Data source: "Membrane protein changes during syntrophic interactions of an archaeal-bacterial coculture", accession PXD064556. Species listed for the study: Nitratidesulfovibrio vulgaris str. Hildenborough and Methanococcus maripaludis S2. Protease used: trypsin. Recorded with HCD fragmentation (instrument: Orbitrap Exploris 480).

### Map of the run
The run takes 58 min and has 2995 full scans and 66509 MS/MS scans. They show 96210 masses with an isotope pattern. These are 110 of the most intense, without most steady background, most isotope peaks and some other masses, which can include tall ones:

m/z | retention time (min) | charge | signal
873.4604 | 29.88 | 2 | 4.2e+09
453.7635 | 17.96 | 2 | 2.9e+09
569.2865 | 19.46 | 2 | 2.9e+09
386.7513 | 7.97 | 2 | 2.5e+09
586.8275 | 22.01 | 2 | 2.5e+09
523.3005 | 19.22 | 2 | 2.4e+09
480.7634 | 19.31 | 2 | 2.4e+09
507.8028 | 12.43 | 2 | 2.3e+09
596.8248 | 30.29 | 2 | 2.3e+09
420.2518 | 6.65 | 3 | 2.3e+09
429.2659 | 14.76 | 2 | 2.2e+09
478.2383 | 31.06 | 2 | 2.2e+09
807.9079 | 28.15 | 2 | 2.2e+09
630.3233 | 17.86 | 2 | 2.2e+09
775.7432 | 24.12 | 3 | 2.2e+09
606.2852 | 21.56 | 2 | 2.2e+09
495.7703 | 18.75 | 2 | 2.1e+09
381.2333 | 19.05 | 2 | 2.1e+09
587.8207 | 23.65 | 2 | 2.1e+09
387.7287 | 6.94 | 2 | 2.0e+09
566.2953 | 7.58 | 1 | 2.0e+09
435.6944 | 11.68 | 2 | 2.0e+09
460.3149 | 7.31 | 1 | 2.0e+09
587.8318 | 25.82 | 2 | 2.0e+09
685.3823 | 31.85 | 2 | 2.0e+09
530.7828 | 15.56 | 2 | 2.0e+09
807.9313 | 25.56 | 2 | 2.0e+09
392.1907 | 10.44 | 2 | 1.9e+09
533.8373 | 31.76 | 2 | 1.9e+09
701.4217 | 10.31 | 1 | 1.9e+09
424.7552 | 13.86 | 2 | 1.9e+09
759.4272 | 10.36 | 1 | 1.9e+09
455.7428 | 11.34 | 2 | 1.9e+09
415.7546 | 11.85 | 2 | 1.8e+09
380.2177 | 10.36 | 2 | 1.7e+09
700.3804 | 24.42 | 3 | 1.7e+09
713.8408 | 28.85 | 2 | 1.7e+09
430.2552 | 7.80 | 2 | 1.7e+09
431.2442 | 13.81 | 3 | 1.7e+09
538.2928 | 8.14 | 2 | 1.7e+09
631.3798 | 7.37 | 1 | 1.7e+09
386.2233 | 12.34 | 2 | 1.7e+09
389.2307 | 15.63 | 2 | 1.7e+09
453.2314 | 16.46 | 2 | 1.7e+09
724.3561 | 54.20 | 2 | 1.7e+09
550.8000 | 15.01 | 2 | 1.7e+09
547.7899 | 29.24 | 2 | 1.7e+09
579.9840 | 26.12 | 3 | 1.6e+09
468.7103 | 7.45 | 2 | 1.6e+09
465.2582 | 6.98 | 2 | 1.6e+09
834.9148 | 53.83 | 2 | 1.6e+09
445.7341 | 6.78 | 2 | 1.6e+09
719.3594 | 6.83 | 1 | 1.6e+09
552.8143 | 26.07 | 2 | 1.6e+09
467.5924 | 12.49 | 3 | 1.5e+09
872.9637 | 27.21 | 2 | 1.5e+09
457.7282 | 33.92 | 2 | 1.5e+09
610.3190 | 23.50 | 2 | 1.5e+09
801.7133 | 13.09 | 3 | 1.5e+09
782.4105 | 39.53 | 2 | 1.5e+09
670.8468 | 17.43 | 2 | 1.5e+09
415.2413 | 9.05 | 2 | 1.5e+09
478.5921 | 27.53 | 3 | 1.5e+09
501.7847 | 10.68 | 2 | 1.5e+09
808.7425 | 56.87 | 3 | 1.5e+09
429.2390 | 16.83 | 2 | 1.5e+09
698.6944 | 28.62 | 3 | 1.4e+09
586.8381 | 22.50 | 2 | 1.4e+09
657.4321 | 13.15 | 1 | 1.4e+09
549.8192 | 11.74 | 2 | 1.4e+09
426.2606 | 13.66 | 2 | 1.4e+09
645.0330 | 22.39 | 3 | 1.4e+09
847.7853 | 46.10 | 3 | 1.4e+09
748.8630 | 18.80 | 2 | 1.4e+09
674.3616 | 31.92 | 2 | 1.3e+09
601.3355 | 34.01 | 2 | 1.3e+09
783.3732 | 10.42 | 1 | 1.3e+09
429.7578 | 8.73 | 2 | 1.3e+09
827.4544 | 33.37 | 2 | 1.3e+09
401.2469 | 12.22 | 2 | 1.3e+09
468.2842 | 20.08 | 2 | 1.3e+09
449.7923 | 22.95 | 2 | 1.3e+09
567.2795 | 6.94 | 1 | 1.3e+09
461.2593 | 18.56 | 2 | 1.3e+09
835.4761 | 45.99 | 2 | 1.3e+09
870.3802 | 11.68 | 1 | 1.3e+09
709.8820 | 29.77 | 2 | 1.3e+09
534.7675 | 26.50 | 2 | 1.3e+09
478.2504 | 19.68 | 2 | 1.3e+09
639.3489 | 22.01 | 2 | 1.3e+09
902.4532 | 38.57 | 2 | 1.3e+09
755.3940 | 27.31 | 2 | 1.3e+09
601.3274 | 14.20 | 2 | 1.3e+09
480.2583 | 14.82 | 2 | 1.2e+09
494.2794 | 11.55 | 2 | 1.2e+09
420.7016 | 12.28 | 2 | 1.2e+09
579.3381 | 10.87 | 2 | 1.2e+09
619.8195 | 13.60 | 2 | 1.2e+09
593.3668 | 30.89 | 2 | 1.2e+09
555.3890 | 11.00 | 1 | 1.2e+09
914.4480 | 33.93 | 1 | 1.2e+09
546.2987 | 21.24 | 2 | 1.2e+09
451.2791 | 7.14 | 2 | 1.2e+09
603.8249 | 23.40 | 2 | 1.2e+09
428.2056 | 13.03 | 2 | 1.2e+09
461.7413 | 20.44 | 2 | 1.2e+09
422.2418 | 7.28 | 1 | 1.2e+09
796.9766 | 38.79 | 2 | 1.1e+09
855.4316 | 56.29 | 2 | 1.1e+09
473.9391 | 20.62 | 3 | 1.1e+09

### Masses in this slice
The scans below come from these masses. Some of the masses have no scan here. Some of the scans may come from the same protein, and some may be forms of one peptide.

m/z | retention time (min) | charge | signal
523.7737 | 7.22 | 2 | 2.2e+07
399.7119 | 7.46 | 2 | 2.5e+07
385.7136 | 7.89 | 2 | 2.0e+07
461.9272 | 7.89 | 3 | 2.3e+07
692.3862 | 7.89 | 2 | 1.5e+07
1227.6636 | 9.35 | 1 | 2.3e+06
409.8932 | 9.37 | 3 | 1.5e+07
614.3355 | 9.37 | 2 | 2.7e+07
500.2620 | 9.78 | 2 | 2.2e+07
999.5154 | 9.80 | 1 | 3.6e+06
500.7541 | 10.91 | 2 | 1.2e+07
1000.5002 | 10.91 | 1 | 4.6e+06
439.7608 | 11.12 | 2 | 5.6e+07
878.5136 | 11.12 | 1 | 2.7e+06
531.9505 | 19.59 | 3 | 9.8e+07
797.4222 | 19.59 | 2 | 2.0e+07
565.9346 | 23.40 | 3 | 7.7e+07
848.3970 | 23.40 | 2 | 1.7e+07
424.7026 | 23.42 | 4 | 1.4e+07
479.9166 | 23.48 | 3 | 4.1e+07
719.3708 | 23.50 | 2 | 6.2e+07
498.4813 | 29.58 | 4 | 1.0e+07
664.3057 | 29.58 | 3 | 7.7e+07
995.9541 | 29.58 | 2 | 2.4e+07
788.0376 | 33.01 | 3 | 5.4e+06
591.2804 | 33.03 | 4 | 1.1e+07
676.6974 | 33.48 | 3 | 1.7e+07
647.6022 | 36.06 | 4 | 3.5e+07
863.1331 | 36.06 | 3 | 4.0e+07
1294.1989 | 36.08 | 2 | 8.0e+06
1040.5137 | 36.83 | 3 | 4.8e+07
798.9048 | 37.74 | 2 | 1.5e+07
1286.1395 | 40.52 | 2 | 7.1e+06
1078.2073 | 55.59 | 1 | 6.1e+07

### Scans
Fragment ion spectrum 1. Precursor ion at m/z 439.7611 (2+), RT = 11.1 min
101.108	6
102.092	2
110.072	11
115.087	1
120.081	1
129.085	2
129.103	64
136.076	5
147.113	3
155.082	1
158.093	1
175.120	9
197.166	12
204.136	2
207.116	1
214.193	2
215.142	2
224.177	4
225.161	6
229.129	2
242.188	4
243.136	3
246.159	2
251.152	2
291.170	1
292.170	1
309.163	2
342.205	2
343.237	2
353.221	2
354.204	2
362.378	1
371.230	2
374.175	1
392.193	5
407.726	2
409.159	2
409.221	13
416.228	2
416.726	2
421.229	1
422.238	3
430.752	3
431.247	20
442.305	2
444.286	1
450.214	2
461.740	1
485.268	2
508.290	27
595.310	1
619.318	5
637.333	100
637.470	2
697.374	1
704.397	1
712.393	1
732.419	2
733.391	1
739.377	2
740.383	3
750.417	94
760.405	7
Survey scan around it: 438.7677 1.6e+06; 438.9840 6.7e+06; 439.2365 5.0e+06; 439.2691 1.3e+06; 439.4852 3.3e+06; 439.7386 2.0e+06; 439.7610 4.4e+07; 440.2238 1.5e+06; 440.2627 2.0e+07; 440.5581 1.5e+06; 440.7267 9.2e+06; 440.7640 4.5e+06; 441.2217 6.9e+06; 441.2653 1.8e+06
Interpreted peaks:
- 175.120: y1 +R
- 246.159: y2 +A
- 409.221: y3 +Y
- 508.290: y4 +V
- 637.333: y5 +E
- 750.417: y6 +L
- 242.188: b2 +KL
- 371.230: b3 +E
- 704.397: b6 +VYA
- 158.093: y1-NH3
- 229.129: y2-NH3
- 392.193: y3-NH3
- 619.318: y5-H2O
- 733.391: y6-NH3
- 224.177: b2-H2O
- 225.161: b2-NH3
- 353.221: b3-H2O
- 354.204: b3-NH3
- 101.108: a1
- 214.193: a2
- 343.237: a3
- 430.752: p-H2O^2+
- 431.247: p-NH3^2+
- 215.142: internal-LE-CO
- 243.136: internal-LE
- 342.205: internal-LEV
- 136.076: immonium Y
Match: KLEVYAR
Estimated confidence: near certain
Other possibilities: none

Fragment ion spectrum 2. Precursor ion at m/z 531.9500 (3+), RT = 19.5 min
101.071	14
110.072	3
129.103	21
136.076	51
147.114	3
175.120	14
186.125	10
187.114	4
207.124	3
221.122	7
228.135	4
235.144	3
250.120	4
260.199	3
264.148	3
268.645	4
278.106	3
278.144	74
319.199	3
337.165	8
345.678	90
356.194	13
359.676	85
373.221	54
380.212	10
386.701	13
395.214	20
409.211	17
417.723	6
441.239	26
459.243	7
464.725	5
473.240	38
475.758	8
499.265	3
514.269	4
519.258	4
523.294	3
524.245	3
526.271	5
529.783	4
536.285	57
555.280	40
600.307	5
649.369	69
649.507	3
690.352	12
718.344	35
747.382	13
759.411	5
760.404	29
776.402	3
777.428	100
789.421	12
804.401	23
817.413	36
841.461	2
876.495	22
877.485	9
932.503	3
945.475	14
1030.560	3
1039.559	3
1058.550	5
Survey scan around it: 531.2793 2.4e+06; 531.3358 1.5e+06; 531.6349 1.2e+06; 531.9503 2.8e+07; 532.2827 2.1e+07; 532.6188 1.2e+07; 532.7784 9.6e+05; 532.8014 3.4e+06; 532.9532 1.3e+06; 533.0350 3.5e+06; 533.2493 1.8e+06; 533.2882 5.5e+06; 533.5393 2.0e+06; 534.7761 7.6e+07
Interpreted peaks:
- 175.120: y1 +R
- 373.221: y3 +PT
- 187.114: y3^2+
- 536.285: y4 +Y
- 268.645: y4^2+
- 649.369: y5 +L
- 777.428: y6 +Q
- 876.495: y7 +V
- 1039.559: y8 +Y
- 441.239: b3 +RFH
- 221.122: b3^2+
- 555.280: b4 +N
- 278.144: b4^2+
- 718.344: b5 +Y
- 359.676: b5^2+
- 817.413: b6 +V
- 409.211: b6^2+
- 945.475: b7 +Q
- 473.240: b7^2+
- 1058.550: b8 +L
- 529.783: b8^2+
- 356.194: y3-NH3
- 519.258: y4-NH3
- 759.411: y6-H2O
- 760.404: y6-NH3
- 380.212: y6-H2O^2+
- 464.725: b7-NH3^2+
- 690.352: a5
- 789.421: a6
- 1030.560: a8
- 526.271: p-NH3^3+
- 228.135: internal-VQ
- 101.071: immonium Q
- 110.072: immonium H
- 136.076: immonium Y
Match: RFHNYVQLYPTR
Estimated confidence: near certain
Other possibilities: none
Probably mixed in: GLRGDTFGKI [z=2] - y2 260.199, b5 499.265, b7 747.382, b8 804.401, b9 932.503

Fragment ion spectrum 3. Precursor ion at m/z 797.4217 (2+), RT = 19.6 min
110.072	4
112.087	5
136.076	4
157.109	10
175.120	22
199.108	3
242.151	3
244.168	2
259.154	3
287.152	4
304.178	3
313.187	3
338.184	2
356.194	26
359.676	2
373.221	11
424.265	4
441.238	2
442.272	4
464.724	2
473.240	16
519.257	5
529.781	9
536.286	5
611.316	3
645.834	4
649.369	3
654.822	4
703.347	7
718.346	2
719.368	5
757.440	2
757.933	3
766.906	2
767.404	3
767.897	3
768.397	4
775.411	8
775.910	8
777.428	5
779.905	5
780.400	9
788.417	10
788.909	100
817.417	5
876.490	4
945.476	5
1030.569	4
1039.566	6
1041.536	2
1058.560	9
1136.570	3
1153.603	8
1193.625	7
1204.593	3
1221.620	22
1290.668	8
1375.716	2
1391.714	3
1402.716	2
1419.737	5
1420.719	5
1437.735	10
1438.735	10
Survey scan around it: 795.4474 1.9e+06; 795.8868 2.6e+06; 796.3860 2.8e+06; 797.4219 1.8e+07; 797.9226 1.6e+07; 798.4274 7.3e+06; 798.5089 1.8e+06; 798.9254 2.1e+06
Same neutral mass as scan 2, at another charge and at about the same time. Recurring here: that scan's b8^2+, y1, y3, y4, y5, y6, y7 and y8.
Interpreted peaks:
- 175.120: y1 +R
- 373.221: y3 +PT
- 536.286: y4 +Y
- 649.369: y5 +L
- 777.428: y6 +Q
- 876.490: y7 +V
- 1039.566: y8 +Y
- 1153.603: y9 +N
- 1290.668: y10 +H
- 645.834: y10^2+
- 1437.735: y11 +F
- 719.368: y11^2+
- 304.178: b2 +RF
- 441.238: b3 +H
- 718.346: b5 +NY
- 817.417: b6 +V
- 945.476: b7 +Q
- 473.240: b7^2+
- 1058.560: b8 +L
- 529.781: b8^2+
- 1221.620: b9 +Y
- 611.316: b9^2+
- 1419.737: b11 +PT
- 157.109: y1-H2O
- 356.194: y3-NH3
- 519.257: y4-NH3
- 1136.570: y9-NH3
- 1420.719: y11-NH3
- 287.152: b2-NH3
- 464.724: b7-NH3^2+
- 1041.536: b8-NH3
- 1204.593: b9-NH3
- 1030.569: a8
- 1193.625: a9
- 788.417: p-H2O^2+
- 788.909: p-NH3^2+
- 199.108: internal-PT
- 242.151: internal-QL
- 110.072: immonium H
- 112.087: immonium R-NH3
- 136.076: immonium Y
- 1438.735: y11 iso1
Match: RFHNYVQLYPTR
Estimated confidence: near certain
Other possibilities: none

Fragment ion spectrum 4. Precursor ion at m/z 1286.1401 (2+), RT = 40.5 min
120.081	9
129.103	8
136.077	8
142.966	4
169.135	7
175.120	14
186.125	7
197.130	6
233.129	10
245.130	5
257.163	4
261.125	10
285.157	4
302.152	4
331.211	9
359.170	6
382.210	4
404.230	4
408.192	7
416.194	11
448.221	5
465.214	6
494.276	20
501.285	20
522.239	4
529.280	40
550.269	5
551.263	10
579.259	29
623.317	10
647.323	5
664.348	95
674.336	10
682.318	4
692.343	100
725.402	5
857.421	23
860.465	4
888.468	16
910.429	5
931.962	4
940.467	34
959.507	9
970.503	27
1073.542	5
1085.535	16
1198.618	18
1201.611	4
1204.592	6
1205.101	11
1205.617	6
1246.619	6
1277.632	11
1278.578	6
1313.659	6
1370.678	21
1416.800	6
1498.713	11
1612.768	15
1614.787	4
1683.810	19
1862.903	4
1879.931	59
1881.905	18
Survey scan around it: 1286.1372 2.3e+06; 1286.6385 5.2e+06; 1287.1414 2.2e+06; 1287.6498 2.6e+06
Interpreted peaks:
- 175.120: y1 +R
- 331.211: y3 +GV
- 494.276: y4 +Y
- 623.317: y5 +E
- 857.421: y7 +YA
- 970.503: y8 +I
- 1085.535: y9 +D
- 1198.618: y10 +I
- 1313.659: y11 +D
- 1370.678: y12 +G
- 1498.713: y13 +Q
- 1612.768: y14 +N
- 1683.810: y15 +A
- 1879.931: y17 +PV
- 940.467: y17^2+
- 1204.592: y23^2+
- 261.125: b2 +YP
- 408.192: b3 +F
- 465.214: b4 +G
- 522.239: b5 +G
- 579.259: b6 +G
- 692.343: b7 +I
- 888.468: b9 +PV
- 959.507: b10 +A
- 1073.542: b11 +N
- 1201.611: b12 +Q
- 257.163: y2-NH3
- 1862.903: y17-NH3
- 931.962: y17-NH3^2+
- 674.336: b7-H2O
- 233.129: a2
- 551.263: a6
- 664.348: a7
- 860.465: a9
- 1277.632: p-NH3^2+
- 169.135: internal-PV-CO
- 197.130: internal-PV
- 245.130: internal-PF
- 285.157: internal-VAN
- 302.152: internal-PFG
- 382.210: internal-PVAN
- 416.194: internal-PFGGG
- 529.280: internal-PFGGGI
- 120.081: immonium F
- 136.077: immonium Y
- 1205.101: y23^2+ iso1
Match: YPFGGGIPVANQGDIDIYAEYGVR
Estimated confidence: near certain
Other possibilities: none

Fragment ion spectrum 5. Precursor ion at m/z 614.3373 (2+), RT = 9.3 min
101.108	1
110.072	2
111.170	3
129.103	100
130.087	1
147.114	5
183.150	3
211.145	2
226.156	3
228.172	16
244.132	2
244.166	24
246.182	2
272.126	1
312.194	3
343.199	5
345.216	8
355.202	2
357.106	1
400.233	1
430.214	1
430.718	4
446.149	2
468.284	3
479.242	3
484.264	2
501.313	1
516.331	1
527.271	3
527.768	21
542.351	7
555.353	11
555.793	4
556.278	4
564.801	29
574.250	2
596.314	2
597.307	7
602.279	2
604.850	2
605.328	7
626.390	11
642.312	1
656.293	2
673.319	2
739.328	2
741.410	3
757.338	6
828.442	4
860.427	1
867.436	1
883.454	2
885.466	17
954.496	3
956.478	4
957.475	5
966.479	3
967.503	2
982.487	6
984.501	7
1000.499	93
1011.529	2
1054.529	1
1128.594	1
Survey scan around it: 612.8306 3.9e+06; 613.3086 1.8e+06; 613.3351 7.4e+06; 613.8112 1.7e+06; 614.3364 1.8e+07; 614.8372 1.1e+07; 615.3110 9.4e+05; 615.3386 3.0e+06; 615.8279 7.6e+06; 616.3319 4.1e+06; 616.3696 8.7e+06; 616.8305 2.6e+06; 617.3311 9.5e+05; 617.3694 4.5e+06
Interpreted peaks:
- 147.114: y1 +K
- 244.166: y2 +P
- 345.216: y3 +T
- 555.353: y5 +PI
- 626.390: y6 +A
- 741.410: y7 +D
- 828.442: y8 +S
- 885.466: y9 +G
- 1000.499: y10 +N(deam)
- 1128.594: y11 +K
- 564.801: y11^2+
- 228.172: b2 +VK
- 343.199: b3 +N(deam)
- 602.279: b6 +GSD
- 673.319: b7 +A
- 883.454: b9 +PI
- 984.501: b10 +T
- 129.103: y1-H2O
- 130.087: y1-NH3
- 226.156: y2-H2O
- 982.487: y10-H2O
- 555.793: y11-H2O^2+
- 211.145: b2-NH3
- 656.293: b7-NH3
- 966.479: b10-H2O
- 605.328: p-H2O^2+
- 244.132: internal-KN(deam)
- 312.194: internal-PIT
- 101.108: immonium K
Match: VKN(deam)GSDAPITPK
Estimated confidence: near certain
Other possibilities: none

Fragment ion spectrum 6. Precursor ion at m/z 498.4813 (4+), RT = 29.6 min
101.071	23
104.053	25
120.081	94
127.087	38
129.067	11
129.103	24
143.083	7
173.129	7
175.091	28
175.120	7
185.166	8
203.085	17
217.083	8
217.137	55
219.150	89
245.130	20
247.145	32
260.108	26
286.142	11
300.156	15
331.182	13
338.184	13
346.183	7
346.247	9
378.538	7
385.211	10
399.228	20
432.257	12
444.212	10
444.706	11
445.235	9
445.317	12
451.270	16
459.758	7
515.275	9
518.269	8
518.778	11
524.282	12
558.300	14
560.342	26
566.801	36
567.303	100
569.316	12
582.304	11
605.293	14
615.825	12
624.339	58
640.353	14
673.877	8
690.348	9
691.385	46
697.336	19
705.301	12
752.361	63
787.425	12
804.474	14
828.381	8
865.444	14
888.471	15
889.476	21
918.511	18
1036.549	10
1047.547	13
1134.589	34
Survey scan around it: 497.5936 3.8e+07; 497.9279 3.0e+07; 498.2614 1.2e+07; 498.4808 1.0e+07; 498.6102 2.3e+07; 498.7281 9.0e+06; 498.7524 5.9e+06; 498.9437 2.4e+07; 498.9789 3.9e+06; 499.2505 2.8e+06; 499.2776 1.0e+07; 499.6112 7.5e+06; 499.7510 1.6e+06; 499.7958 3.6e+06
Interpreted peaks:
- 175.120: y1 +R
- 338.184: y2 +Y
- 451.270: y3 +I
- 582.304: y4 +M
- 697.336: y5 +D
- 828.381: y6 +M
- 129.067: b2 +GA
- 705.301: b13^2+
- 101.071: a2
- 104.053: immonium M
- 120.081: immonium F
Match: GAAAELHNHDFMDMIYR
Estimated confidence: very likely
Other possibilities: none
Probably mixed in: FVISENIMDVAKK [z=3] - b2 247.145, y3 346.247, y4 445.317, y5 560.342, b6 690.348, y6 691.385, y7 804.474, y8 918.511, y10 1134.589

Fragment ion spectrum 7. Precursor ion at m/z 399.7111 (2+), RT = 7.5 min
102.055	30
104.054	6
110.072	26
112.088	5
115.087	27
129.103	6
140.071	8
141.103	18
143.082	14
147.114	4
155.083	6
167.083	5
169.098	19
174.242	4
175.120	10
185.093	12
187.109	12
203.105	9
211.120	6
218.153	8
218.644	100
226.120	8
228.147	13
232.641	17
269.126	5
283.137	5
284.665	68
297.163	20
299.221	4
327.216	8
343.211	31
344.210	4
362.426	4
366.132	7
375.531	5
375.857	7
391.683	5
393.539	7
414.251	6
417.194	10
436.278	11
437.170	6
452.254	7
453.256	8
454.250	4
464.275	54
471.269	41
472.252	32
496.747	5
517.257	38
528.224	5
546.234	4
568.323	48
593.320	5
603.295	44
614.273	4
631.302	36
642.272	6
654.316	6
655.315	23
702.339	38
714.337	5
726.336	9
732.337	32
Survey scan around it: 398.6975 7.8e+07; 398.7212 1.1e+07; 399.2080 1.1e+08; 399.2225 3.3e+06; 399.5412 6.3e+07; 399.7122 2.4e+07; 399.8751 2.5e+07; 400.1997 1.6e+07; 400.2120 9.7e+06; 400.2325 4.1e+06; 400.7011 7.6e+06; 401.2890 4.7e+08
Interpreted peaks:
- 175.120: y1 +R
- 343.211: y3 +PA
- 414.251: y4 +A
- 471.269: y5 +G
- 568.323: y6 +P
- 284.665: y6^2+
- 228.147: y2-H2O
- 102.055: a1
- 203.105: a2
- 226.120: internal-PGA
- 112.088: immonium R-NH3
Match: ETPGAPAR
Estimated confidence: near certain
Other possibilities: none

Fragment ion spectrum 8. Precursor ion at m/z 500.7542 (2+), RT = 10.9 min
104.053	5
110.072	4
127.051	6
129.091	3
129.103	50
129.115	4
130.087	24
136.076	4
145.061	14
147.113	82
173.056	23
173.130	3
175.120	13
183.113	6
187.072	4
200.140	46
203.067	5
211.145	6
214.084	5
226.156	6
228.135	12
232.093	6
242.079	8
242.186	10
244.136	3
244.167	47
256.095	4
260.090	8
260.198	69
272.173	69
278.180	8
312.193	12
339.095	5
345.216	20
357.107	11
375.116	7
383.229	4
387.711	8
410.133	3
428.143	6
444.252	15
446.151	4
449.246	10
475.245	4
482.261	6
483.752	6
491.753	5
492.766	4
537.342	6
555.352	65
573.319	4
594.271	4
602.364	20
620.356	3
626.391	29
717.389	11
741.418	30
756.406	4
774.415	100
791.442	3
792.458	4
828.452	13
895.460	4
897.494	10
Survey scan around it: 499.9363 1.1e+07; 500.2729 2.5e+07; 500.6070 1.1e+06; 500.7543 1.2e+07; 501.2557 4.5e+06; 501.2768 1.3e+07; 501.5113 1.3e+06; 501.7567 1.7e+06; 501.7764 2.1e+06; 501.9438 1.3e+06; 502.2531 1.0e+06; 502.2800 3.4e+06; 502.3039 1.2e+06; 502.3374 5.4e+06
Against scan 5, this peptide measures about 227.17 Da lighter. Recurring here: scan 5's y1, y2, y3, y5, y6, y7 and y8. Shifted by that mass: that scan's b6 to 375.116 (b4 here), b7 to 446.151 (b5 here).
Interpreted peaks:
- 147.113: y1 +K
- 244.167: y2 +P
- 345.216: y3 +T
- 555.352: y5 +PI
- 278.180: y5^2+
- 626.391: y6 +A
- 741.418: y7 +D
- 828.452: y8 +S
- 173.056: b2 +N(deam)G
- 260.090: b3 +S
- 375.116: b4 +D
- 446.151: b5 +A
- 129.103: y1-H2O
- 130.087: y1-NH3
- 226.156: y2-H2O
- 537.342: y5-H2O
- 242.079: b3-H2O
- 357.107: b4-H2O
- 428.143: b5-H2O
- 145.061: a2
- 232.093: a3
- 491.753: p-H2O^2+
- 187.072: internal-DA
- 203.067: internal-SD
- 211.145: internal-PI
- 312.193: internal-PIT
- 383.229: internal-APIT
Match: N(deam)GSDAPITPK
Estimated confidence: near certain
Other possibilities: none

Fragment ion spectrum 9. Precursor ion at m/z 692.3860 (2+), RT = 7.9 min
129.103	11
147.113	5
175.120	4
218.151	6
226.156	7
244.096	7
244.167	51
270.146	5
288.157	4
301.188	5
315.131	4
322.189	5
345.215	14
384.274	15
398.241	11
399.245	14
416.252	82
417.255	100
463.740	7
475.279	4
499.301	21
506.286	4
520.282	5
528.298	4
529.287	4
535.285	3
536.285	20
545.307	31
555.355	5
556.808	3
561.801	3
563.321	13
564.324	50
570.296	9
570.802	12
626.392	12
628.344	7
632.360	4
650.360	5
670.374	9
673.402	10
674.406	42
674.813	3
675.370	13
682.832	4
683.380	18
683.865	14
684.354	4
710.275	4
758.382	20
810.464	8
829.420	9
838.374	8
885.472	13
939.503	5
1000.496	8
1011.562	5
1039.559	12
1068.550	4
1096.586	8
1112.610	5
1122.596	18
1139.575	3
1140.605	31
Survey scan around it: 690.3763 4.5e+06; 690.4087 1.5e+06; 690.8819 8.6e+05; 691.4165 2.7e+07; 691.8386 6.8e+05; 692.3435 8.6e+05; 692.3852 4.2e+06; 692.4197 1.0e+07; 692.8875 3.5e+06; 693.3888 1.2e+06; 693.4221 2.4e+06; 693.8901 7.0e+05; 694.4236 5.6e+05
Relative to scan 5, the neutral mass is about 156.10 Da heavier. The peaks in common include scan 5's y1, y2, y3, y5, y6, y9 and y10. Shifted by that mass: that scan's b2 to 384.274 (b3 here), b3 to 499.301 (b4 here), b6 to 758.382 (b7 here), b7 to 829.420 (b8 here), b9 to 1039.559 (b10 here).
Interpreted peaks:
- 147.113: y1 +K
- 244.167: y2 +P
- 345.215: y3 +T
- 555.355: y5 +PI
- 626.392: y6 +A
- 885.472: y9 +GSD
- 1000.496: y10 +N(deam)
- 384.274: b3 +RVK
- 499.301: b4 +N(deam)
- 758.382: b7 +GSD
- 829.420: b8 +A
- 463.740: b9^2+ +P
- 1039.559: b10 +I
- 520.282: b10^2+
- 1140.605: b11 +T
- 570.802: b11^2+
- 129.103: y1-H2O
- 226.156: y2-H2O
- 1122.596: b11-H2O
- 561.801: b11-H2O^2+
- 1011.562: a10
- 1112.610: a11
- 683.380: p-H2O^2+
Match: RVKN(deam)GSDAPITPK
Estimated confidence: near certain
Other possibilities: none

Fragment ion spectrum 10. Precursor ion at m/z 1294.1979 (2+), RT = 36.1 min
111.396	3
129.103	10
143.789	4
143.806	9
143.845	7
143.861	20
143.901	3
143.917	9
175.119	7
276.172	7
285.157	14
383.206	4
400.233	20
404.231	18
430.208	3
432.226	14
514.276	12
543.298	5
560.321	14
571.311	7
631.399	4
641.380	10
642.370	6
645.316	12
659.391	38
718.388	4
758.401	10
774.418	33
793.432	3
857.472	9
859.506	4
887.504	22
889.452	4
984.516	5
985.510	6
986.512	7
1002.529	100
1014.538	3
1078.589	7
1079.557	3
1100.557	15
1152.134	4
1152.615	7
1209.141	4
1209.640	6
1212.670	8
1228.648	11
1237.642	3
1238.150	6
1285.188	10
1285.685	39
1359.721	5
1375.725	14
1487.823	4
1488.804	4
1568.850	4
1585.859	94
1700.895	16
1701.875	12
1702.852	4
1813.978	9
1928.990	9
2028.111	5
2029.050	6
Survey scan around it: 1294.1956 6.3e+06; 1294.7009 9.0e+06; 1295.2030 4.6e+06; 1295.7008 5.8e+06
Interpreted peaks:
- 175.119: y1 +R
- 400.233: y3 +PQ
- 514.276: y4 +N
- 645.316: y5 +M
- 758.401: y6 +I
- 857.472: y7 +V
- 986.512: y8 +E
- 1100.557: y9 +N
- 1228.648: y10 +K
- 1375.725: y11 +F
- 1488.804: y12 +I
- 1585.859: y13 +P
- 793.432: y13^2+
- 1700.895: y14 +D
- 1813.978: y15 +L
- 1928.990: y16 +D
- 1014.538: y17^2+ +V
- 1078.589: y18^2+ +K
- 1209.141: y20^2+ +NF
- 1237.642: y21^2+ +G
- 285.157: b3 +IGN
- 432.226: b4 +F
- 560.321: b5 +K
- 659.391: b6 +V
- 774.418: b7 +D
- 887.504: b8 +L
- 1002.529: b9 +D
- 1212.670: b11 +PI
- 1487.823: b13 +FK
- 383.206: y3-NH3
- 543.298: b5-NH3
- 641.380: b6-H2O
- 642.370: b6-NH3
- 984.516: b9-H2O
- 985.510: b9-NH3
- 404.231: a4
- 631.399: a6
- 859.506: a8
- 1285.188: p-H2O^2+
- 1285.685: p-NH3^2+
- 276.172: internal-FK
- 1209.640: y20^2+ iso1
- 1238.150: y21^2+ iso1
Match: IGNFKVDLDPIFKNEVIMNPQR
Estimated confidence: near certain
Other possibilities: none

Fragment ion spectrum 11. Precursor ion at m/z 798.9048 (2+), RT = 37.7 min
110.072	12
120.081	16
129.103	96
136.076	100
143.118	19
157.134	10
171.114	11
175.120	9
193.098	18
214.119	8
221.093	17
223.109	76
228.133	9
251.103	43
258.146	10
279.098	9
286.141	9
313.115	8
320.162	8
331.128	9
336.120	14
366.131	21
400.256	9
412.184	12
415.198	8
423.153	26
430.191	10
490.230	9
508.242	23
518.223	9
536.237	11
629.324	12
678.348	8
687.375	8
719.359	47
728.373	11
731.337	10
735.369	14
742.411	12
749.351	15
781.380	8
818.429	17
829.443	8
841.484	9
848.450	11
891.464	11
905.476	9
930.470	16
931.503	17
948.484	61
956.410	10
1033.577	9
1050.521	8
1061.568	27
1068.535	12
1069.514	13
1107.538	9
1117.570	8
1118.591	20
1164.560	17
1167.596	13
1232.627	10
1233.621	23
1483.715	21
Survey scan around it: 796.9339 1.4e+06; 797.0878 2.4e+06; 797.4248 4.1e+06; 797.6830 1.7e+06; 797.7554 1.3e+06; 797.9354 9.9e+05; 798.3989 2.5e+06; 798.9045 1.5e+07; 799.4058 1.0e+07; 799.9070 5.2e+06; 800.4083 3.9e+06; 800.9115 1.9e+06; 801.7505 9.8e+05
Interpreted peaks: no ion series assigned
Match: unidentified

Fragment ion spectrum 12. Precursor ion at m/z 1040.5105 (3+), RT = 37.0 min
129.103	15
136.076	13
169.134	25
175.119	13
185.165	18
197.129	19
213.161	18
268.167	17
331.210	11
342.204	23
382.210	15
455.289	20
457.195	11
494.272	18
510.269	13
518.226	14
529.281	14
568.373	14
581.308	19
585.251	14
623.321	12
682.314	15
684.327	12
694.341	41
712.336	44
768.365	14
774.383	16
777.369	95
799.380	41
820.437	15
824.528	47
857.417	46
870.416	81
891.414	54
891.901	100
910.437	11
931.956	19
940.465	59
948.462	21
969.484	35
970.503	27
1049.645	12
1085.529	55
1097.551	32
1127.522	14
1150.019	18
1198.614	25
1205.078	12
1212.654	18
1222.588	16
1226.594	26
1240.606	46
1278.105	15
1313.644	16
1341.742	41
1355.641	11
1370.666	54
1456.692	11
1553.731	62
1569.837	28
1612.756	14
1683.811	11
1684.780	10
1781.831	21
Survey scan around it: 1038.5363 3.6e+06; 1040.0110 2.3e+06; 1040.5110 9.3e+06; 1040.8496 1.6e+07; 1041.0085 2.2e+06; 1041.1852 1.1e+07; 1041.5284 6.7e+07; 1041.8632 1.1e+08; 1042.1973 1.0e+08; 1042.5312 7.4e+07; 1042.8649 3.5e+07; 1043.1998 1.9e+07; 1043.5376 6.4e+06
Relative to scan 4, this peptide measures about 548.24 Da heavier. Shared peaks include that scan's y8, y9, y10, y11, y12, y14, y15 and y17^2+. Shifted by that mass: scan 4's b6 to 1127.522 (b10 here), b7 to 1240.606 (b11 here).
Interpreted peaks:
- 175.119: y1 +R
- 331.210: y3 +GV
- 494.272: y4 +Y
- 623.321: y5 +E
- 857.417: y7 +YA
- 970.503: y8 +I
- 1085.529: y9 +D
- 1198.614: y10 +I
- 1313.644: y11 +D
- 1370.666: y12 +G
- 1612.756: y14 +NQ
- 1683.811: y15 +A
- 940.465: y17^2+ +PV
- 712.336: b5
- 1127.522: b10
- 1240.606: b11 +I
- 931.956: y17-NH3^2+
- 1222.588: b11-H2O
- 1205.078: b22-NH3^2+
- 268.167: internal-GIP
- 342.204: internal-IDI
- 382.210: internal-PVAN
- 510.269: internal-PVANQ
- 529.281: internal-PFGGGI
- 136.076: immonium Y
Match: EYQKYPFGGGIPVANQGDIDIYAEYGVR
Estimated confidence: near certain
Other possibilities: none

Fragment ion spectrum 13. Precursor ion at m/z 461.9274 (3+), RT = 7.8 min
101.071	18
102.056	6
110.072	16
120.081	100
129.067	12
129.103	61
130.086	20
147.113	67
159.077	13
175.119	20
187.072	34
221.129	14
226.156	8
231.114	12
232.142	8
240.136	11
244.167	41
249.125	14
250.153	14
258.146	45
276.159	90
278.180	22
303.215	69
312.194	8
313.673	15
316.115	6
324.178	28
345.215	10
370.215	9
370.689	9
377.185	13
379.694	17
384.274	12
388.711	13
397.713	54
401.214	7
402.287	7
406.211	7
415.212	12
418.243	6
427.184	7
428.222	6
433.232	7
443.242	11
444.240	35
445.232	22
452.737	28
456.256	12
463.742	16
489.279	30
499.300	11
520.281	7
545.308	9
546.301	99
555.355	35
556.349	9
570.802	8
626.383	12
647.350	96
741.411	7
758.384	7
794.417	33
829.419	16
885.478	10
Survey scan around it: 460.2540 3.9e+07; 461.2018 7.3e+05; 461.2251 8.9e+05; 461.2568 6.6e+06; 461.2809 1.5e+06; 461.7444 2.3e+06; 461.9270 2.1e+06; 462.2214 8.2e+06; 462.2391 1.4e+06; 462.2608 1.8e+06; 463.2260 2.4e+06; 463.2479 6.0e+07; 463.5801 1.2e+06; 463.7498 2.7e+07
Same neutral mass as scan 9, at another charge and at about the same time. Shared peaks include that scan's b10^2+, b11^2+, y1, y2, y3, y5, y6 and y9.
Interpreted peaks:
- 147.113: y1 +K
- 244.167: y2 +P
- 345.215: y3 +T
- 555.355: y5 +PI
- 278.180: y5^2+
- 626.383: y6 +A
- 741.411: y7 +D
- 885.478: y9 +GS
- 443.242: y9^2+
- 384.274: b3 +RVK
- 499.300: b4 +N(deam)
- 250.153: b4^2+
- 758.384: b7 +GSD
- 379.694: b7^2+
- 829.419: b8 +A
- 415.212: b8^2+
- 463.742: b9^2+ +P
- 520.281: b10^2+ +I
- 570.802: b11^2+ +T
- 129.103: y1-H2O
- 130.086: y1-NH3
- 226.156: y2-H2O
- 370.689: b7-H2O^2+
- 406.211: b8-H2O^2+
- 456.256: p-NH3^3+
- 312.194: internal-PIT
Match: RVKN(deam)GSDAPITPK
Estimated confidence: near certain
Other possibilities: none

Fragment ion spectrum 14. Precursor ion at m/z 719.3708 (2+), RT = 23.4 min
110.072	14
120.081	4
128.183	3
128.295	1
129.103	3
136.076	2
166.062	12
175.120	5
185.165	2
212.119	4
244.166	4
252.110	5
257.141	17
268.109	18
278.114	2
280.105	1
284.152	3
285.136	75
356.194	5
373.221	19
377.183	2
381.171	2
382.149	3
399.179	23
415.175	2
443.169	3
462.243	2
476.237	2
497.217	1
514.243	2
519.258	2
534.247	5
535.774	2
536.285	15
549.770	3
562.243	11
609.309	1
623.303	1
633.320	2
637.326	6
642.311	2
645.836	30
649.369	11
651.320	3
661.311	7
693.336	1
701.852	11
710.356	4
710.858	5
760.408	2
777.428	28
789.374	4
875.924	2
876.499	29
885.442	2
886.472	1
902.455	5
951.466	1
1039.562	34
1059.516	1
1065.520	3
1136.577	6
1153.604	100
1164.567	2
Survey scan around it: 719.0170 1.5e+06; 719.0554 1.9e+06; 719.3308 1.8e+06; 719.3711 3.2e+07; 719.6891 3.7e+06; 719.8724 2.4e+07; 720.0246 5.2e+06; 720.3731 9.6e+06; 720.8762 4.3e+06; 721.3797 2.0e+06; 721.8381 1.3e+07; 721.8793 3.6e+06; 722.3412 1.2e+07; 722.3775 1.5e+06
Relative to scan 2, the neutral mass is about 156.10 Da lighter. Recurring here: that scan's y1, y3, y4, y5, y6, y7 and y8. Shifted by that mass: scan 2's b3 to 285.136 (b2 here), b4 to 399.179 (b3 here), b5 to 562.243 (b4 here), b6 to 661.311 (b5 here), b7 to 789.374 (b6 here).
Interpreted peaks:
- 175.120: y1 +R
- 373.221: y3 +PT
- 536.285: y4 +Y
- 649.369: y5 +L
- 777.428: y6 +Q
- 876.499: y7 +V
- 1039.562: y8 +Y
- 1153.604: y9 +N
- 645.836: y10^2+ +H
- 285.136: b2 +FH
- 399.179: b3 +N
- 562.243: b4 +Y
- 661.311: b5 +V
- 789.374: b6 +Q
- 902.455: b7 +L
- 1065.520: b8 +Y
- 356.194: y3-NH3
- 519.258: y4-NH3
- 760.408: y6-NH3
- 1136.577: y9-NH3
- 637.326: y10-NH3^2+
- 381.171: b3-H2O
- 382.149: b3-NH3
- 623.303: b10-H2O^2+
- 257.141: a2
- 534.247: a4
- 633.320: a5
- 710.858: p-NH3^2+
- 252.110: internal-HN
- 278.114: internal-NY
- 377.183: internal-NYV
- 415.175: internal-HNY
- 514.243: internal-HNYV
- 110.072: immonium H
- 120.081: immonium F
- 136.076: immonium Y
Match: FHNYVQLYPTR
Estimated confidence: near certain
Other possibilities: none

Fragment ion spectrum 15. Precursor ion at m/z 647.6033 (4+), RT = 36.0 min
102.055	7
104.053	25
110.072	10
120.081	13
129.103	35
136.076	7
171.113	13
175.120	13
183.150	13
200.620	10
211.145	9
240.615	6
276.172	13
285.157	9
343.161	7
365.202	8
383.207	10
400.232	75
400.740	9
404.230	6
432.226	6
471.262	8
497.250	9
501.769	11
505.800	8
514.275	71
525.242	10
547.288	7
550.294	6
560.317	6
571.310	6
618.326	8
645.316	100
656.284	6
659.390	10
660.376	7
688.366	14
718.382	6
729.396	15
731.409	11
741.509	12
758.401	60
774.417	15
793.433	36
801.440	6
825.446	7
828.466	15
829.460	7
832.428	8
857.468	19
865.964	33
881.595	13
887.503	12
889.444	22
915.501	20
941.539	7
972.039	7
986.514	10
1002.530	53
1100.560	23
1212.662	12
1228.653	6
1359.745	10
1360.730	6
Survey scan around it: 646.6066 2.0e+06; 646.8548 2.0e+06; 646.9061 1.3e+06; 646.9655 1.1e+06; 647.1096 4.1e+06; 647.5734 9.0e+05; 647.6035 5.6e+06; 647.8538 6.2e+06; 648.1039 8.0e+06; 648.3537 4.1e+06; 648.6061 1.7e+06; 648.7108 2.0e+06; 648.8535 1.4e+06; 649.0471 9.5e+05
Same neutral mass as scan 10, in a different charge state and at about the same time. The peaks in common include scan 10's y4, y5, y6, y7, y8, y9, y10 and y13^2+.
Interpreted peaks:
- 175.120: y1 +R
- 400.232: y3 +PQ
- 200.620: y3^2+
- 514.275: y4 +N
- 645.316: y5 +M
- 758.401: y6 +I
- 857.468: y7 +V
- 986.514: y8 +E
- 1100.560: y9 +N
- 1228.653: y10 +K
- 688.366: y11^2+ +F
- 793.433: y13^2+ +PI
- 171.113: b2 +IG
- 285.157: b3 +N
- 432.226: b4 +F
- 560.317: b5 +K
- 659.390: b6 +V
- 774.417: b7 +D
- 887.503: b8 +L
- 1002.530: b9 +D
- 501.769: b9^2+
- 550.294: b10^2+ +P
- 1212.662: b11 +I
- 1359.745: b12 +F
- 801.440: b14^2+ +KN
- 865.964: b15^2+ +E
- 915.501: b16^2+ +V
- 972.039: b17^2+ +I
- 383.207: y3-NH3
- 497.250: y4-NH3
- 404.230: a4
- 183.150: internal-PI-CO
- 211.145: internal-PI
- 276.172: internal-FK
- 343.161: internal-NEV
- 729.396: internal-PIFKNE
- 102.055: immonium E
- 104.053: immonium M
- 120.081: immonium F
Match: IGNFKVDLDPIFKNEVIMNPQR
Estimated confidence: near certain
Other possibilities: none

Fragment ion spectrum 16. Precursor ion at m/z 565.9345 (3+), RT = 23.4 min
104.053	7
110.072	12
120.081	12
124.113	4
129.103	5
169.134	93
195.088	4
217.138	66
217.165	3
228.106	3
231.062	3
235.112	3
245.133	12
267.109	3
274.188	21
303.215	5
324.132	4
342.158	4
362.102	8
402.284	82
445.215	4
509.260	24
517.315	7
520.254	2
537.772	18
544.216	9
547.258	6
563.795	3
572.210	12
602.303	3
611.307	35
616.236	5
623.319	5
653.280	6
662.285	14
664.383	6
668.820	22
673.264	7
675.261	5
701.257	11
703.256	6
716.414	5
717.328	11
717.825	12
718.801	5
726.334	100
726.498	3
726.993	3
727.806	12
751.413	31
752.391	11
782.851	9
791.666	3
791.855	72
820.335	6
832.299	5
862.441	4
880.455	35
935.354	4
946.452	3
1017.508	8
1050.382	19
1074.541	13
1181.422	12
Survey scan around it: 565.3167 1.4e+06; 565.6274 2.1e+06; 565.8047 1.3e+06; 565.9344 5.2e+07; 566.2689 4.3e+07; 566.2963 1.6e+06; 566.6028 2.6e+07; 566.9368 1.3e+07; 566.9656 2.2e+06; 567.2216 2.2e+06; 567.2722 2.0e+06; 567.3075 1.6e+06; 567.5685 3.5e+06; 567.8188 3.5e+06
Interpreted peaks:
- 303.215: y2 +RK
- 402.284: y3 +V
- 517.315: y4 +D
- 664.383: y5 +F
- 751.413: y6 +S
- 880.455: y7 +E
- 1017.508: y8 +H
- 509.260: y8^2+
- 1074.541: y9 +G
- 537.772: y9^2+
- 611.307: y10^2+ +F
- 668.820: y11^2+ +D
- 726.334: y12^2+ +D
- 791.855: y13^2+ +M
- 245.133: b2 +LM
- 129.103: y1-H2O
- 862.441: y7-H2O
- 602.303: y10-H2O^2+
- 717.328: y12-H2O^2+
- 717.825: y12-NH3^2+
- 782.851: y13-H2O^2+
- 217.138: a2
- 195.088: internal-GH
- 231.062: internal-DD
- 267.109: internal-HE
- 324.132: internal-GHE
- 342.158: internal-FGH
- 362.102: internal-MDD
- 104.053: immonium M
- 110.072: immonium H
- 120.081: immonium F
Match: LMDDFGHESFDVRK
Estimated confidence: near certain
Other possibilities: none

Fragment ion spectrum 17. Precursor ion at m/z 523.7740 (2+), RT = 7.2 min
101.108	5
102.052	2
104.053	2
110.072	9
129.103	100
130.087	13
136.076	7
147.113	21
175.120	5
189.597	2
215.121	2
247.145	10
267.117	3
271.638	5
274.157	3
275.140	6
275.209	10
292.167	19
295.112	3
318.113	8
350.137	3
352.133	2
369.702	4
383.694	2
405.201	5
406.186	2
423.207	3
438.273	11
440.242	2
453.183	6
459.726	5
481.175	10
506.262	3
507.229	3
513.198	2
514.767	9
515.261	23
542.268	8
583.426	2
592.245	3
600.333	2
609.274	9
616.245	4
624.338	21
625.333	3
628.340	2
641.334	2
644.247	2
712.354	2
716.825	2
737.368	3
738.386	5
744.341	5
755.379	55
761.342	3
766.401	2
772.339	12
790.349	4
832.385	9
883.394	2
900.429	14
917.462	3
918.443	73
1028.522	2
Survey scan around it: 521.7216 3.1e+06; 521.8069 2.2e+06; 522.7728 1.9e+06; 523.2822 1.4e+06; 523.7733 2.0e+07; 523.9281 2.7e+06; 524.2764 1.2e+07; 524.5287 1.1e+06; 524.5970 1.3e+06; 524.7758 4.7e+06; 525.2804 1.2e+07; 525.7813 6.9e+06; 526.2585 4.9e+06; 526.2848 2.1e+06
Interpreted peaks:
- 147.113: y1 +K
- 275.209: y2 +K
- 438.273: y3 +Y
- 624.338: y5 +GE
- 755.379: y6 +M
- 918.443: y7 +Y
- 459.726: y7^2+
- 292.167: b2 +KY
- 423.207: b3 +M
- 609.274: b5 +GE
- 772.339: b6 +Y
- 900.429: b7 +K
- 129.103: y1-H2O
- 130.087: y1-NH3
- 737.368: y6-H2O
- 274.157: b2-H2O
- 275.140: b2-NH3
- 405.201: b3-H2O
- 592.245: b5-NH3
- 101.108: a1
- 744.341: a6
- 514.767: p-H2O^2+
- 515.261: p-NH3^2+
- 267.117: internal-YM-CO
- 295.112: internal-YM
- 318.113: internal-MGE
- 350.137: internal-GEY
- 352.133: internal-YMG
- 481.175: internal-YMGE
- 104.053: immonium M
- 136.076: immonium Y
Match: KYMGEYKK
Estimated confidence: near certain
Other possibilities: none

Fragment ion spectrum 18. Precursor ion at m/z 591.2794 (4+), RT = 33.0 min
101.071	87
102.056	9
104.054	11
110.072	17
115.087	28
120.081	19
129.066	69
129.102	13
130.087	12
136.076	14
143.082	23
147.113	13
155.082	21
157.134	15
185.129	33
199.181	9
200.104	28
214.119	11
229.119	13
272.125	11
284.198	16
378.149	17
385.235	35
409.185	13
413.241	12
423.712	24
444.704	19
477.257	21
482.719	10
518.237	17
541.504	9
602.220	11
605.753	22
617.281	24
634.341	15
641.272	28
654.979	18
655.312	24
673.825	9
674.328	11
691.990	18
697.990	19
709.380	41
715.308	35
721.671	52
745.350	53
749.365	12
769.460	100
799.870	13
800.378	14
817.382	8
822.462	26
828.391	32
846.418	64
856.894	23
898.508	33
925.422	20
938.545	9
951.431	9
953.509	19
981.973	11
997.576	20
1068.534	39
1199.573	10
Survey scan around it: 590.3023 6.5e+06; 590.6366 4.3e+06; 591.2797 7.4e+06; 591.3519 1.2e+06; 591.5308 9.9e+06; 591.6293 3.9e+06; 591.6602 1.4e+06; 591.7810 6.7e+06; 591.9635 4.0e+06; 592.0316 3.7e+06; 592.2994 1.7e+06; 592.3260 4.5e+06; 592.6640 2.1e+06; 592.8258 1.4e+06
Compared with scan 6, the neutral mass is about 371.19 Da heavier. Recurring here: scan 6's b2. Moved by the same mass: scan 6's y2 to 709.380 (y5 here), y3 to 822.462 (y6 here), y4 to 953.509 (y7 here), y5 to 1068.534 (y8 here), y6 to 1199.573 (y9 here).
Interpreted peaks:
- 147.113: y1 +K
- 709.380: y5
- 822.462: y6 +I
- 953.509: y7 +M
- 477.257: y7^2+
- 1068.534: y8 +D
- 1199.573: y9 +M
- 673.825: y10^2+ +F
- 799.870: y12^2+ +HD
- 856.894: y13^2+ +N
- 925.422: y14^2+ +H
- 617.281: y14^3+
- 654.979: y15^3+ +L
- 697.990: y16^3+ +E
- 721.671: y17^3+ +A
- 541.504: y17^4+
- 745.350: y18^3+ +A
- 129.066: b2 +GA
- 200.104: b3 +A
- 129.102: y1-H2O
- 130.087: y1-NH3
- 101.071: a2
- 115.087: internal-AA-CO
- 143.082: internal-AA
- 214.119: internal-AAA
- 272.125: internal-AAE
- 102.056: immonium E
- 104.054: immonium M
- 110.072: immonium H
- 120.081: immonium F
- 136.076: immonium Y
- 655.312: y15^3+ iso1
- 674.328: y10^2+ iso1
- 800.378: y12^2+ iso1
Match: GAAAELHNHDFMDMIYRGWK
Estimated confidence: near certain
Other possibilities: none
Probably mixed in: LAVEPLEALAR [z=2] - b2 185.129, b3 284.198, b4 413.241, y7 769.460, y8 898.508, y9 997.576

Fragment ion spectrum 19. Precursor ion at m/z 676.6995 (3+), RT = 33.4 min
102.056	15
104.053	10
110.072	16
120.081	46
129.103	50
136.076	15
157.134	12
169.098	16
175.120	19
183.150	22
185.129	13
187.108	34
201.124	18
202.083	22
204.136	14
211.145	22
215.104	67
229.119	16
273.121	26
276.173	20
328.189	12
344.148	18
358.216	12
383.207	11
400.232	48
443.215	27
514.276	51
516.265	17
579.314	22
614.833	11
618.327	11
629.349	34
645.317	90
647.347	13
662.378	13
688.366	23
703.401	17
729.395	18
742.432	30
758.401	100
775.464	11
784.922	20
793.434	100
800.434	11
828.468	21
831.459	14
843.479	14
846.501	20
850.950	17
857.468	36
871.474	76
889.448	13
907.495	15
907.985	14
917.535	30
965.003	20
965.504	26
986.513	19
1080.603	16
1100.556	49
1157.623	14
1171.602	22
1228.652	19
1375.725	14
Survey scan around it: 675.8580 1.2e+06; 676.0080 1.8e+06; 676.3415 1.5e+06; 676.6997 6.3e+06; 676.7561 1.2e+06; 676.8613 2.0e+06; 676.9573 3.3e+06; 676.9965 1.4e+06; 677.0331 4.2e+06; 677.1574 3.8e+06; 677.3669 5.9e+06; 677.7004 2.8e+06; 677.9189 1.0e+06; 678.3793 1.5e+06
Compared with scan 10, this peptide measures about 559.30 Da lighter. The peaks in common include that scan's y5, y6, y7, y8, y9, y10, y11 and y13^2+. Shifted by that mass: scan 10's b9 to 443.215 (b4 here).
Interpreted peaks:
- 175.120: y1 +R
- 400.232: y3 +PQ
- 514.276: y4 +N
- 645.317: y5 +M
- 758.401: y6 +I
- 857.468: y7 +V
- 986.513: y8 +E
- 1100.556: y9 +N
- 1228.652: y10 +K
- 614.833: y10^2+
- 1375.725: y11 +F
- 688.366: y11^2+
- 793.434: y13^2+ +PI
- 850.950: y14^2+ +D
- 907.495: y15^2+ +L
- 965.003: y16^2+ +D
- 215.104: b2 +VD
- 328.189: b3 +L
- 443.215: b4 +D
- 1171.602: b10
- 383.207: y3-NH3
- 784.922: y13-NH3^2+
- 187.108: a2
- 183.150: internal-PI-CO
- 201.124: internal-DL-CO
- 211.145: internal-PI
- 229.119: internal-DL
- 276.173: internal-FK
- 344.148: internal-DLD
- 358.216: internal-PIF
- 729.395: internal-PIFKNE
- 102.056: immonium E
- 104.053: immonium M
- 120.081: immonium F
- 965.504: y16^2+ iso1
Match: VDLDPIFKNEVIMNPQR
Estimated confidence: very likely
Other possibilities: none

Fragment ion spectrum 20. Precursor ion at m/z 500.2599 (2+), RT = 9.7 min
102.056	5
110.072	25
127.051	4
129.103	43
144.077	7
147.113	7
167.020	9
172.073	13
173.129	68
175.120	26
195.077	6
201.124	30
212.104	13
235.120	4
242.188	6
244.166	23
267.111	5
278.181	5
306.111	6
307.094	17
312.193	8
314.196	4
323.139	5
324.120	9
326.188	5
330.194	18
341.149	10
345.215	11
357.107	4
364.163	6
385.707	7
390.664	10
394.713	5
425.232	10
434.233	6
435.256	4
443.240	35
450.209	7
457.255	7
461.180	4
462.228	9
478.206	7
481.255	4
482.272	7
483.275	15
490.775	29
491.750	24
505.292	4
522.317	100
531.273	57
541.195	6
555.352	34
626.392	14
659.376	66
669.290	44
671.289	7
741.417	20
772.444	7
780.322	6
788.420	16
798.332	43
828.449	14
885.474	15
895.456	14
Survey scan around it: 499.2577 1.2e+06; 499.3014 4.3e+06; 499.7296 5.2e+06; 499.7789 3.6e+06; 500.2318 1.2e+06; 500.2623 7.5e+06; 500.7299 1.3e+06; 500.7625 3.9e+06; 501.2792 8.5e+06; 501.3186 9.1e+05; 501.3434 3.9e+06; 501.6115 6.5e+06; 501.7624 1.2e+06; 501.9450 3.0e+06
Against scan 8, the neutral mass is about 0.99 Da lighter. Recurring here: that scan's y1, y2, y3, y5, y5^2+, y6, y7 and y8. Moved by the same mass: that scan's b2 to 172.073.
Interpreted peaks:
- 147.113: y1 +K
- 244.166: y2 +P
- 345.215: y3 +T
- 555.352: y5 +PI
- 278.181: y5^2+
- 626.392: y6 +A
- 741.417: y7 +D
- 828.449: y8 +S
- 885.474: y9 +G
- 443.240: y9^2+
- 172.073: b2 +NG
- 129.103: y1-H2O
- 434.233: y9-H2O^2+
- 357.107: b4-NH3
- 144.077: a2
- 491.750: p-NH3^2+
- 312.193: internal-PIT
Match: NGSDAPITPK
Estimated confidence: near certain
Other possibilities: none

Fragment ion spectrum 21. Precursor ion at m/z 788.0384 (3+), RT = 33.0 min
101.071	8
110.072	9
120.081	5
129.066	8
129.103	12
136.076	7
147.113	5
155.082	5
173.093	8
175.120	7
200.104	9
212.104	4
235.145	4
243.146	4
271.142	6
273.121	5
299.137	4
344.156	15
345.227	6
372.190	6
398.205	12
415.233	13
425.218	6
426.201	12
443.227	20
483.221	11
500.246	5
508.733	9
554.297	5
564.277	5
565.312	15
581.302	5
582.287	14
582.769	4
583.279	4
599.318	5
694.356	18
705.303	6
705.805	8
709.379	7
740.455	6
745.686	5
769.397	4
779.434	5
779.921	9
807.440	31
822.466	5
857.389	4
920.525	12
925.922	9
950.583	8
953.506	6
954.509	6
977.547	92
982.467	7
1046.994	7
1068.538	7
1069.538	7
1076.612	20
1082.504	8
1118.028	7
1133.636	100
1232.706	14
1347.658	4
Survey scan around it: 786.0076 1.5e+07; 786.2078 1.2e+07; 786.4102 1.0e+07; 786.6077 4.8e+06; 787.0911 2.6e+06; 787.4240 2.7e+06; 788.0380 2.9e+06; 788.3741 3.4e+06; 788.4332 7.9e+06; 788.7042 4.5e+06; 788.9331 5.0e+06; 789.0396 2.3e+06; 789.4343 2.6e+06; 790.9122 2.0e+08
The same neutral mass as scan 18, in a different charge state and at about the same time. Recurring here: scan 18's b2, b3, y1, y5, y6, y7 and y8.
Interpreted peaks:
- 147.113: y1 +K
- 709.379: y5
- 822.466: y6 +I
- 953.506: y7 +M
- 1068.538: y8 +D
- 129.066: b2 +GA
- 200.104: b3 +A
- 271.142: b4 +A
- 508.733: b10^2+
- 705.303: b13^2+ +FMD
- 129.103: y1-H2O
- 101.071: a2
- 243.146: a4
- 110.072: immonium H
- 120.081: immonium F
- 136.076: immonium Y
- 705.805: b13^2+ iso1
- 954.509: y7 iso1
- 1069.538: y8 iso1
Match: GAAAELHNHDFMDMIYRGWK
Estimated confidence: very likely
Other possibilities: none
Probably mixed in: ATGNVGVGIIEGYGLR [z=2] - b2 173.093, y1 175.120, b4 344.156, y3 345.227, b5 443.227, b6 500.246, y5 565.312, b7 599.318, y6 694.356, y7 807.440, y8 920.525, y9 977.547, y10 1076.612, y11 1133.636, y12 1232.706

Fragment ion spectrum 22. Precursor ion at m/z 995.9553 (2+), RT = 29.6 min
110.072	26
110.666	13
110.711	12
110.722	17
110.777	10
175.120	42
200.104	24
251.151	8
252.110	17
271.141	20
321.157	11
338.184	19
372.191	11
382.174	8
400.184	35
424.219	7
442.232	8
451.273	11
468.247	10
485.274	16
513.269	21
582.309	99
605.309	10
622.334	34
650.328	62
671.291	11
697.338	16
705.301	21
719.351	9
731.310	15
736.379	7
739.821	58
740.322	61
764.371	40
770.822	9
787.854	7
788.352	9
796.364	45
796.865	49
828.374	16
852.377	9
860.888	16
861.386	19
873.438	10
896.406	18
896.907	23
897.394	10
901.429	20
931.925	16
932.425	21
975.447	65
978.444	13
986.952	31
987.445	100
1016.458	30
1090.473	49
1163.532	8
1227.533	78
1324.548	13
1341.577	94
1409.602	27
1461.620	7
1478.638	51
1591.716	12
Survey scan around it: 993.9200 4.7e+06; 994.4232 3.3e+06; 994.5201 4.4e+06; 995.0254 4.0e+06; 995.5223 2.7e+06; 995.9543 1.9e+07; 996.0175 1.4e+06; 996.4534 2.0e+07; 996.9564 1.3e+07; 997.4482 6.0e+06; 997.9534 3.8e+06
Same neutral mass as scan 6, in a different charge state and at about the same time. Recurring here: that scan's b13^2+, y1, y2, y3, y4, y5 and y6.
Interpreted peaks:
- 175.120: y1 +R
- 338.184: y2 +Y
- 451.273: y3 +I
- 582.309: y4 +M
- 697.338: y5 +D
- 828.374: y6 +M
- 975.447: y7 +F
- 1090.473: y8 +D
- 1227.533: y9 +H
- 1341.577: y10 +N
- 671.291: y10^2+
- 1478.638: y11 +H
- 739.821: y11^2+
- 1591.716: y12 +L
- 796.364: y12^2+
- 860.888: y13^2+ +E
- 896.406: y14^2+ +A
- 931.925: y15^2+ +A
- 200.104: b3 +GAA
- 271.141: b4 +A
- 400.184: b5 +E
- 513.269: b6 +L
- 650.328: b7 +H
- 764.371: b8 +N
- 901.429: b9 +H
- 1016.458: b10 +D
- 1163.532: b11 +F
- 1409.602: b13 +MD
- 705.301: b13^2+
- 770.822: b14^2+ +M
- 321.157: y2-NH3
- 1324.548: y10-NH3
- 1461.620: y11-NH3
- 731.310: y11-NH3^2+
- 787.854: y12-NH3^2+
- 852.377: y13-NH3^2+
- 382.174: b5-H2O
- 372.191: a5
- 485.274: a6
- 622.334: a7
- 736.379: a8
- 873.438: a9
- 986.952: p-H2O^2+
- 987.445: p-NH3^2+
- 251.151: internal-LH
- 252.110: internal-HN
- 110.072: immonium H
- 740.322: y11^2+ iso1
- 788.352: y12-NH3^2+ iso1
- 796.865: y12^2+ iso1
- 861.386: y13^2+ iso1
- 896.907: y14^2+ iso1
- 932.425: y15^2+ iso1
Match: GAAAELHNHDFMDMIYR
Estimated confidence: near certain
Other possibilities: none

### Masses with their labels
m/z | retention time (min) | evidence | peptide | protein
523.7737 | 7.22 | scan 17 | KYMGEYKK | DUF2193 domain-containing protein (Q6LYM9)
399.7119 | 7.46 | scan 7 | ETPGAPAR | DUF2193 domain-containing protein (Q6LYM9)
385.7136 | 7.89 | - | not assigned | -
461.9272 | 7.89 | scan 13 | RVKN(deam)GSDAPITPK | DUF2193 domain-containing protein (Q6LYM9)
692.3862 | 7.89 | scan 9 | RVKN(deam)GSDAPITPK | DUF2193 domain-containing protein (Q6LYM9)
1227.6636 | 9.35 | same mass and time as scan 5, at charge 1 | VKN(deam)GSDAPITPK | DUF2193 domain-containing protein (Q6LYM9)
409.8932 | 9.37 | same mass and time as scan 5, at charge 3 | VKN(deam)GSDAPITPK | DUF2193 domain-containing protein (Q6LYM9)
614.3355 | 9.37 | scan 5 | VKN(deam)GSDAPITPK | DUF2193 domain-containing protein (Q6LYM9)
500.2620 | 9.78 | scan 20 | NGSDAPITPK | DUF2193 domain-containing protein (Q6LYM9)
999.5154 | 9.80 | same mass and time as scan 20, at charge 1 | NGSDAPITPK | DUF2193 domain-containing protein (Q6LYM9)
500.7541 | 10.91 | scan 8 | N(deam)GSDAPITPK | DUF2193 domain-containing protein (Q6LYM9)
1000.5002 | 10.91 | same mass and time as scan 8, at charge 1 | N(deam)GSDAPITPK | DUF2193 domain-containing protein (Q6LYM9)
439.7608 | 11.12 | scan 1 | KLEVYAR | mtrE
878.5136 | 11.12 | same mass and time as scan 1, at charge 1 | KLEVYAR | mtrE
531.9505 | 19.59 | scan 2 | RFHNYVQLYPTR | DUF2193 domain-containing protein (Q6LYM9)
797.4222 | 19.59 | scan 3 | RFHNYVQLYPTR | DUF2193 domain-containing protein (Q6LYM9)
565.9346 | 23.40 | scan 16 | LMDDFGHESFDVRK | DUF2193 domain-containing protein (Q6LYM9)
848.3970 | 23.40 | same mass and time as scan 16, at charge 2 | LMDDFGHESFDVRK | DUF2193 domain-containing protein (Q6LYM9)
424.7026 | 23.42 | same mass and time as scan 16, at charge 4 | LMDDFGHESFDVRK | DUF2193 domain-containing protein (Q6LYM9)
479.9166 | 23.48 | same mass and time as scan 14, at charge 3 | FHNYVQLYPTR | DUF2193 domain-containing protein (Q6LYM9)
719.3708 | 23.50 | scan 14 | FHNYVQLYPTR | DUF2193 domain-containing protein (Q6LYM9)
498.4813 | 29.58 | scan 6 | GAAAELHNHDFMDMIYR | DUF2193 domain-containing protein (Q6LYM9)
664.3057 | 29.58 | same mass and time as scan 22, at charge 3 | GAAAELHNHDFMDMIYR | DUF2193 domain-containing protein (Q6LYM9)
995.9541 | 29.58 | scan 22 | GAAAELHNHDFMDMIYR | DUF2193 domain-containing protein (Q6LYM9)
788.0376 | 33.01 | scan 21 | GAAAELHNHDFMDMIYRGWK | DUF2193 domain-containing protein (Q6LYM9)
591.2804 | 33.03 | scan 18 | GAAAELHNHDFMDMIYRGWK | DUF2193 domain-containing protein (Q6LYM9)
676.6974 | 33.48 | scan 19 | VDLDPIFKNEVIMNPQR | DUF2193 domain-containing protein (Q6LYM9)
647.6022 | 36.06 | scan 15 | IGNFKVDLDPIFKNEVIMNPQR | DUF2193 domain-containing protein (Q6LYM9)
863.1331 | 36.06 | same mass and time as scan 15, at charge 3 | IGNFKVDLDPIFKNEVIMNPQR | DUF2193 domain-containing protein (Q6LYM9)
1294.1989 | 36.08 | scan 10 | IGNFKVDLDPIFKNEVIMNPQR | DUF2193 domain-containing protein (Q6LYM9)
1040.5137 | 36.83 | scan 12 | EYQKYPFGGGIPVANQGDIDIYAEYGVR | mtrE
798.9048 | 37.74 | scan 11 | not assigned | -
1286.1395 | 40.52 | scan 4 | YPFGGGIPVANQGDIDIYAEYGVR | mtrE
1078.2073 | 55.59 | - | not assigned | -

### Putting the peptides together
- Scans 1, 4 and 12: 3 peptides of Tetrahydromethanopterin S-methyltransferase subunit E (mtrE, Q6LWZ4, Methanococcus maripaludis). These scans cover residues 192-219 and 285-291 of its 299 residues.
- Scans 2, 3, 5, 6, 7, 8, 9, 10, 13, 14, 15, 16, 17, 18, 19, 20, 21 and 22: 12 peptides of DUF2193 domain-containing protein (MMP0961, Q6LYM9, Methanococcus maripaludis). These scans cover residues 224-244, 352-383, 390-424 and 468-475 of its 499 residues.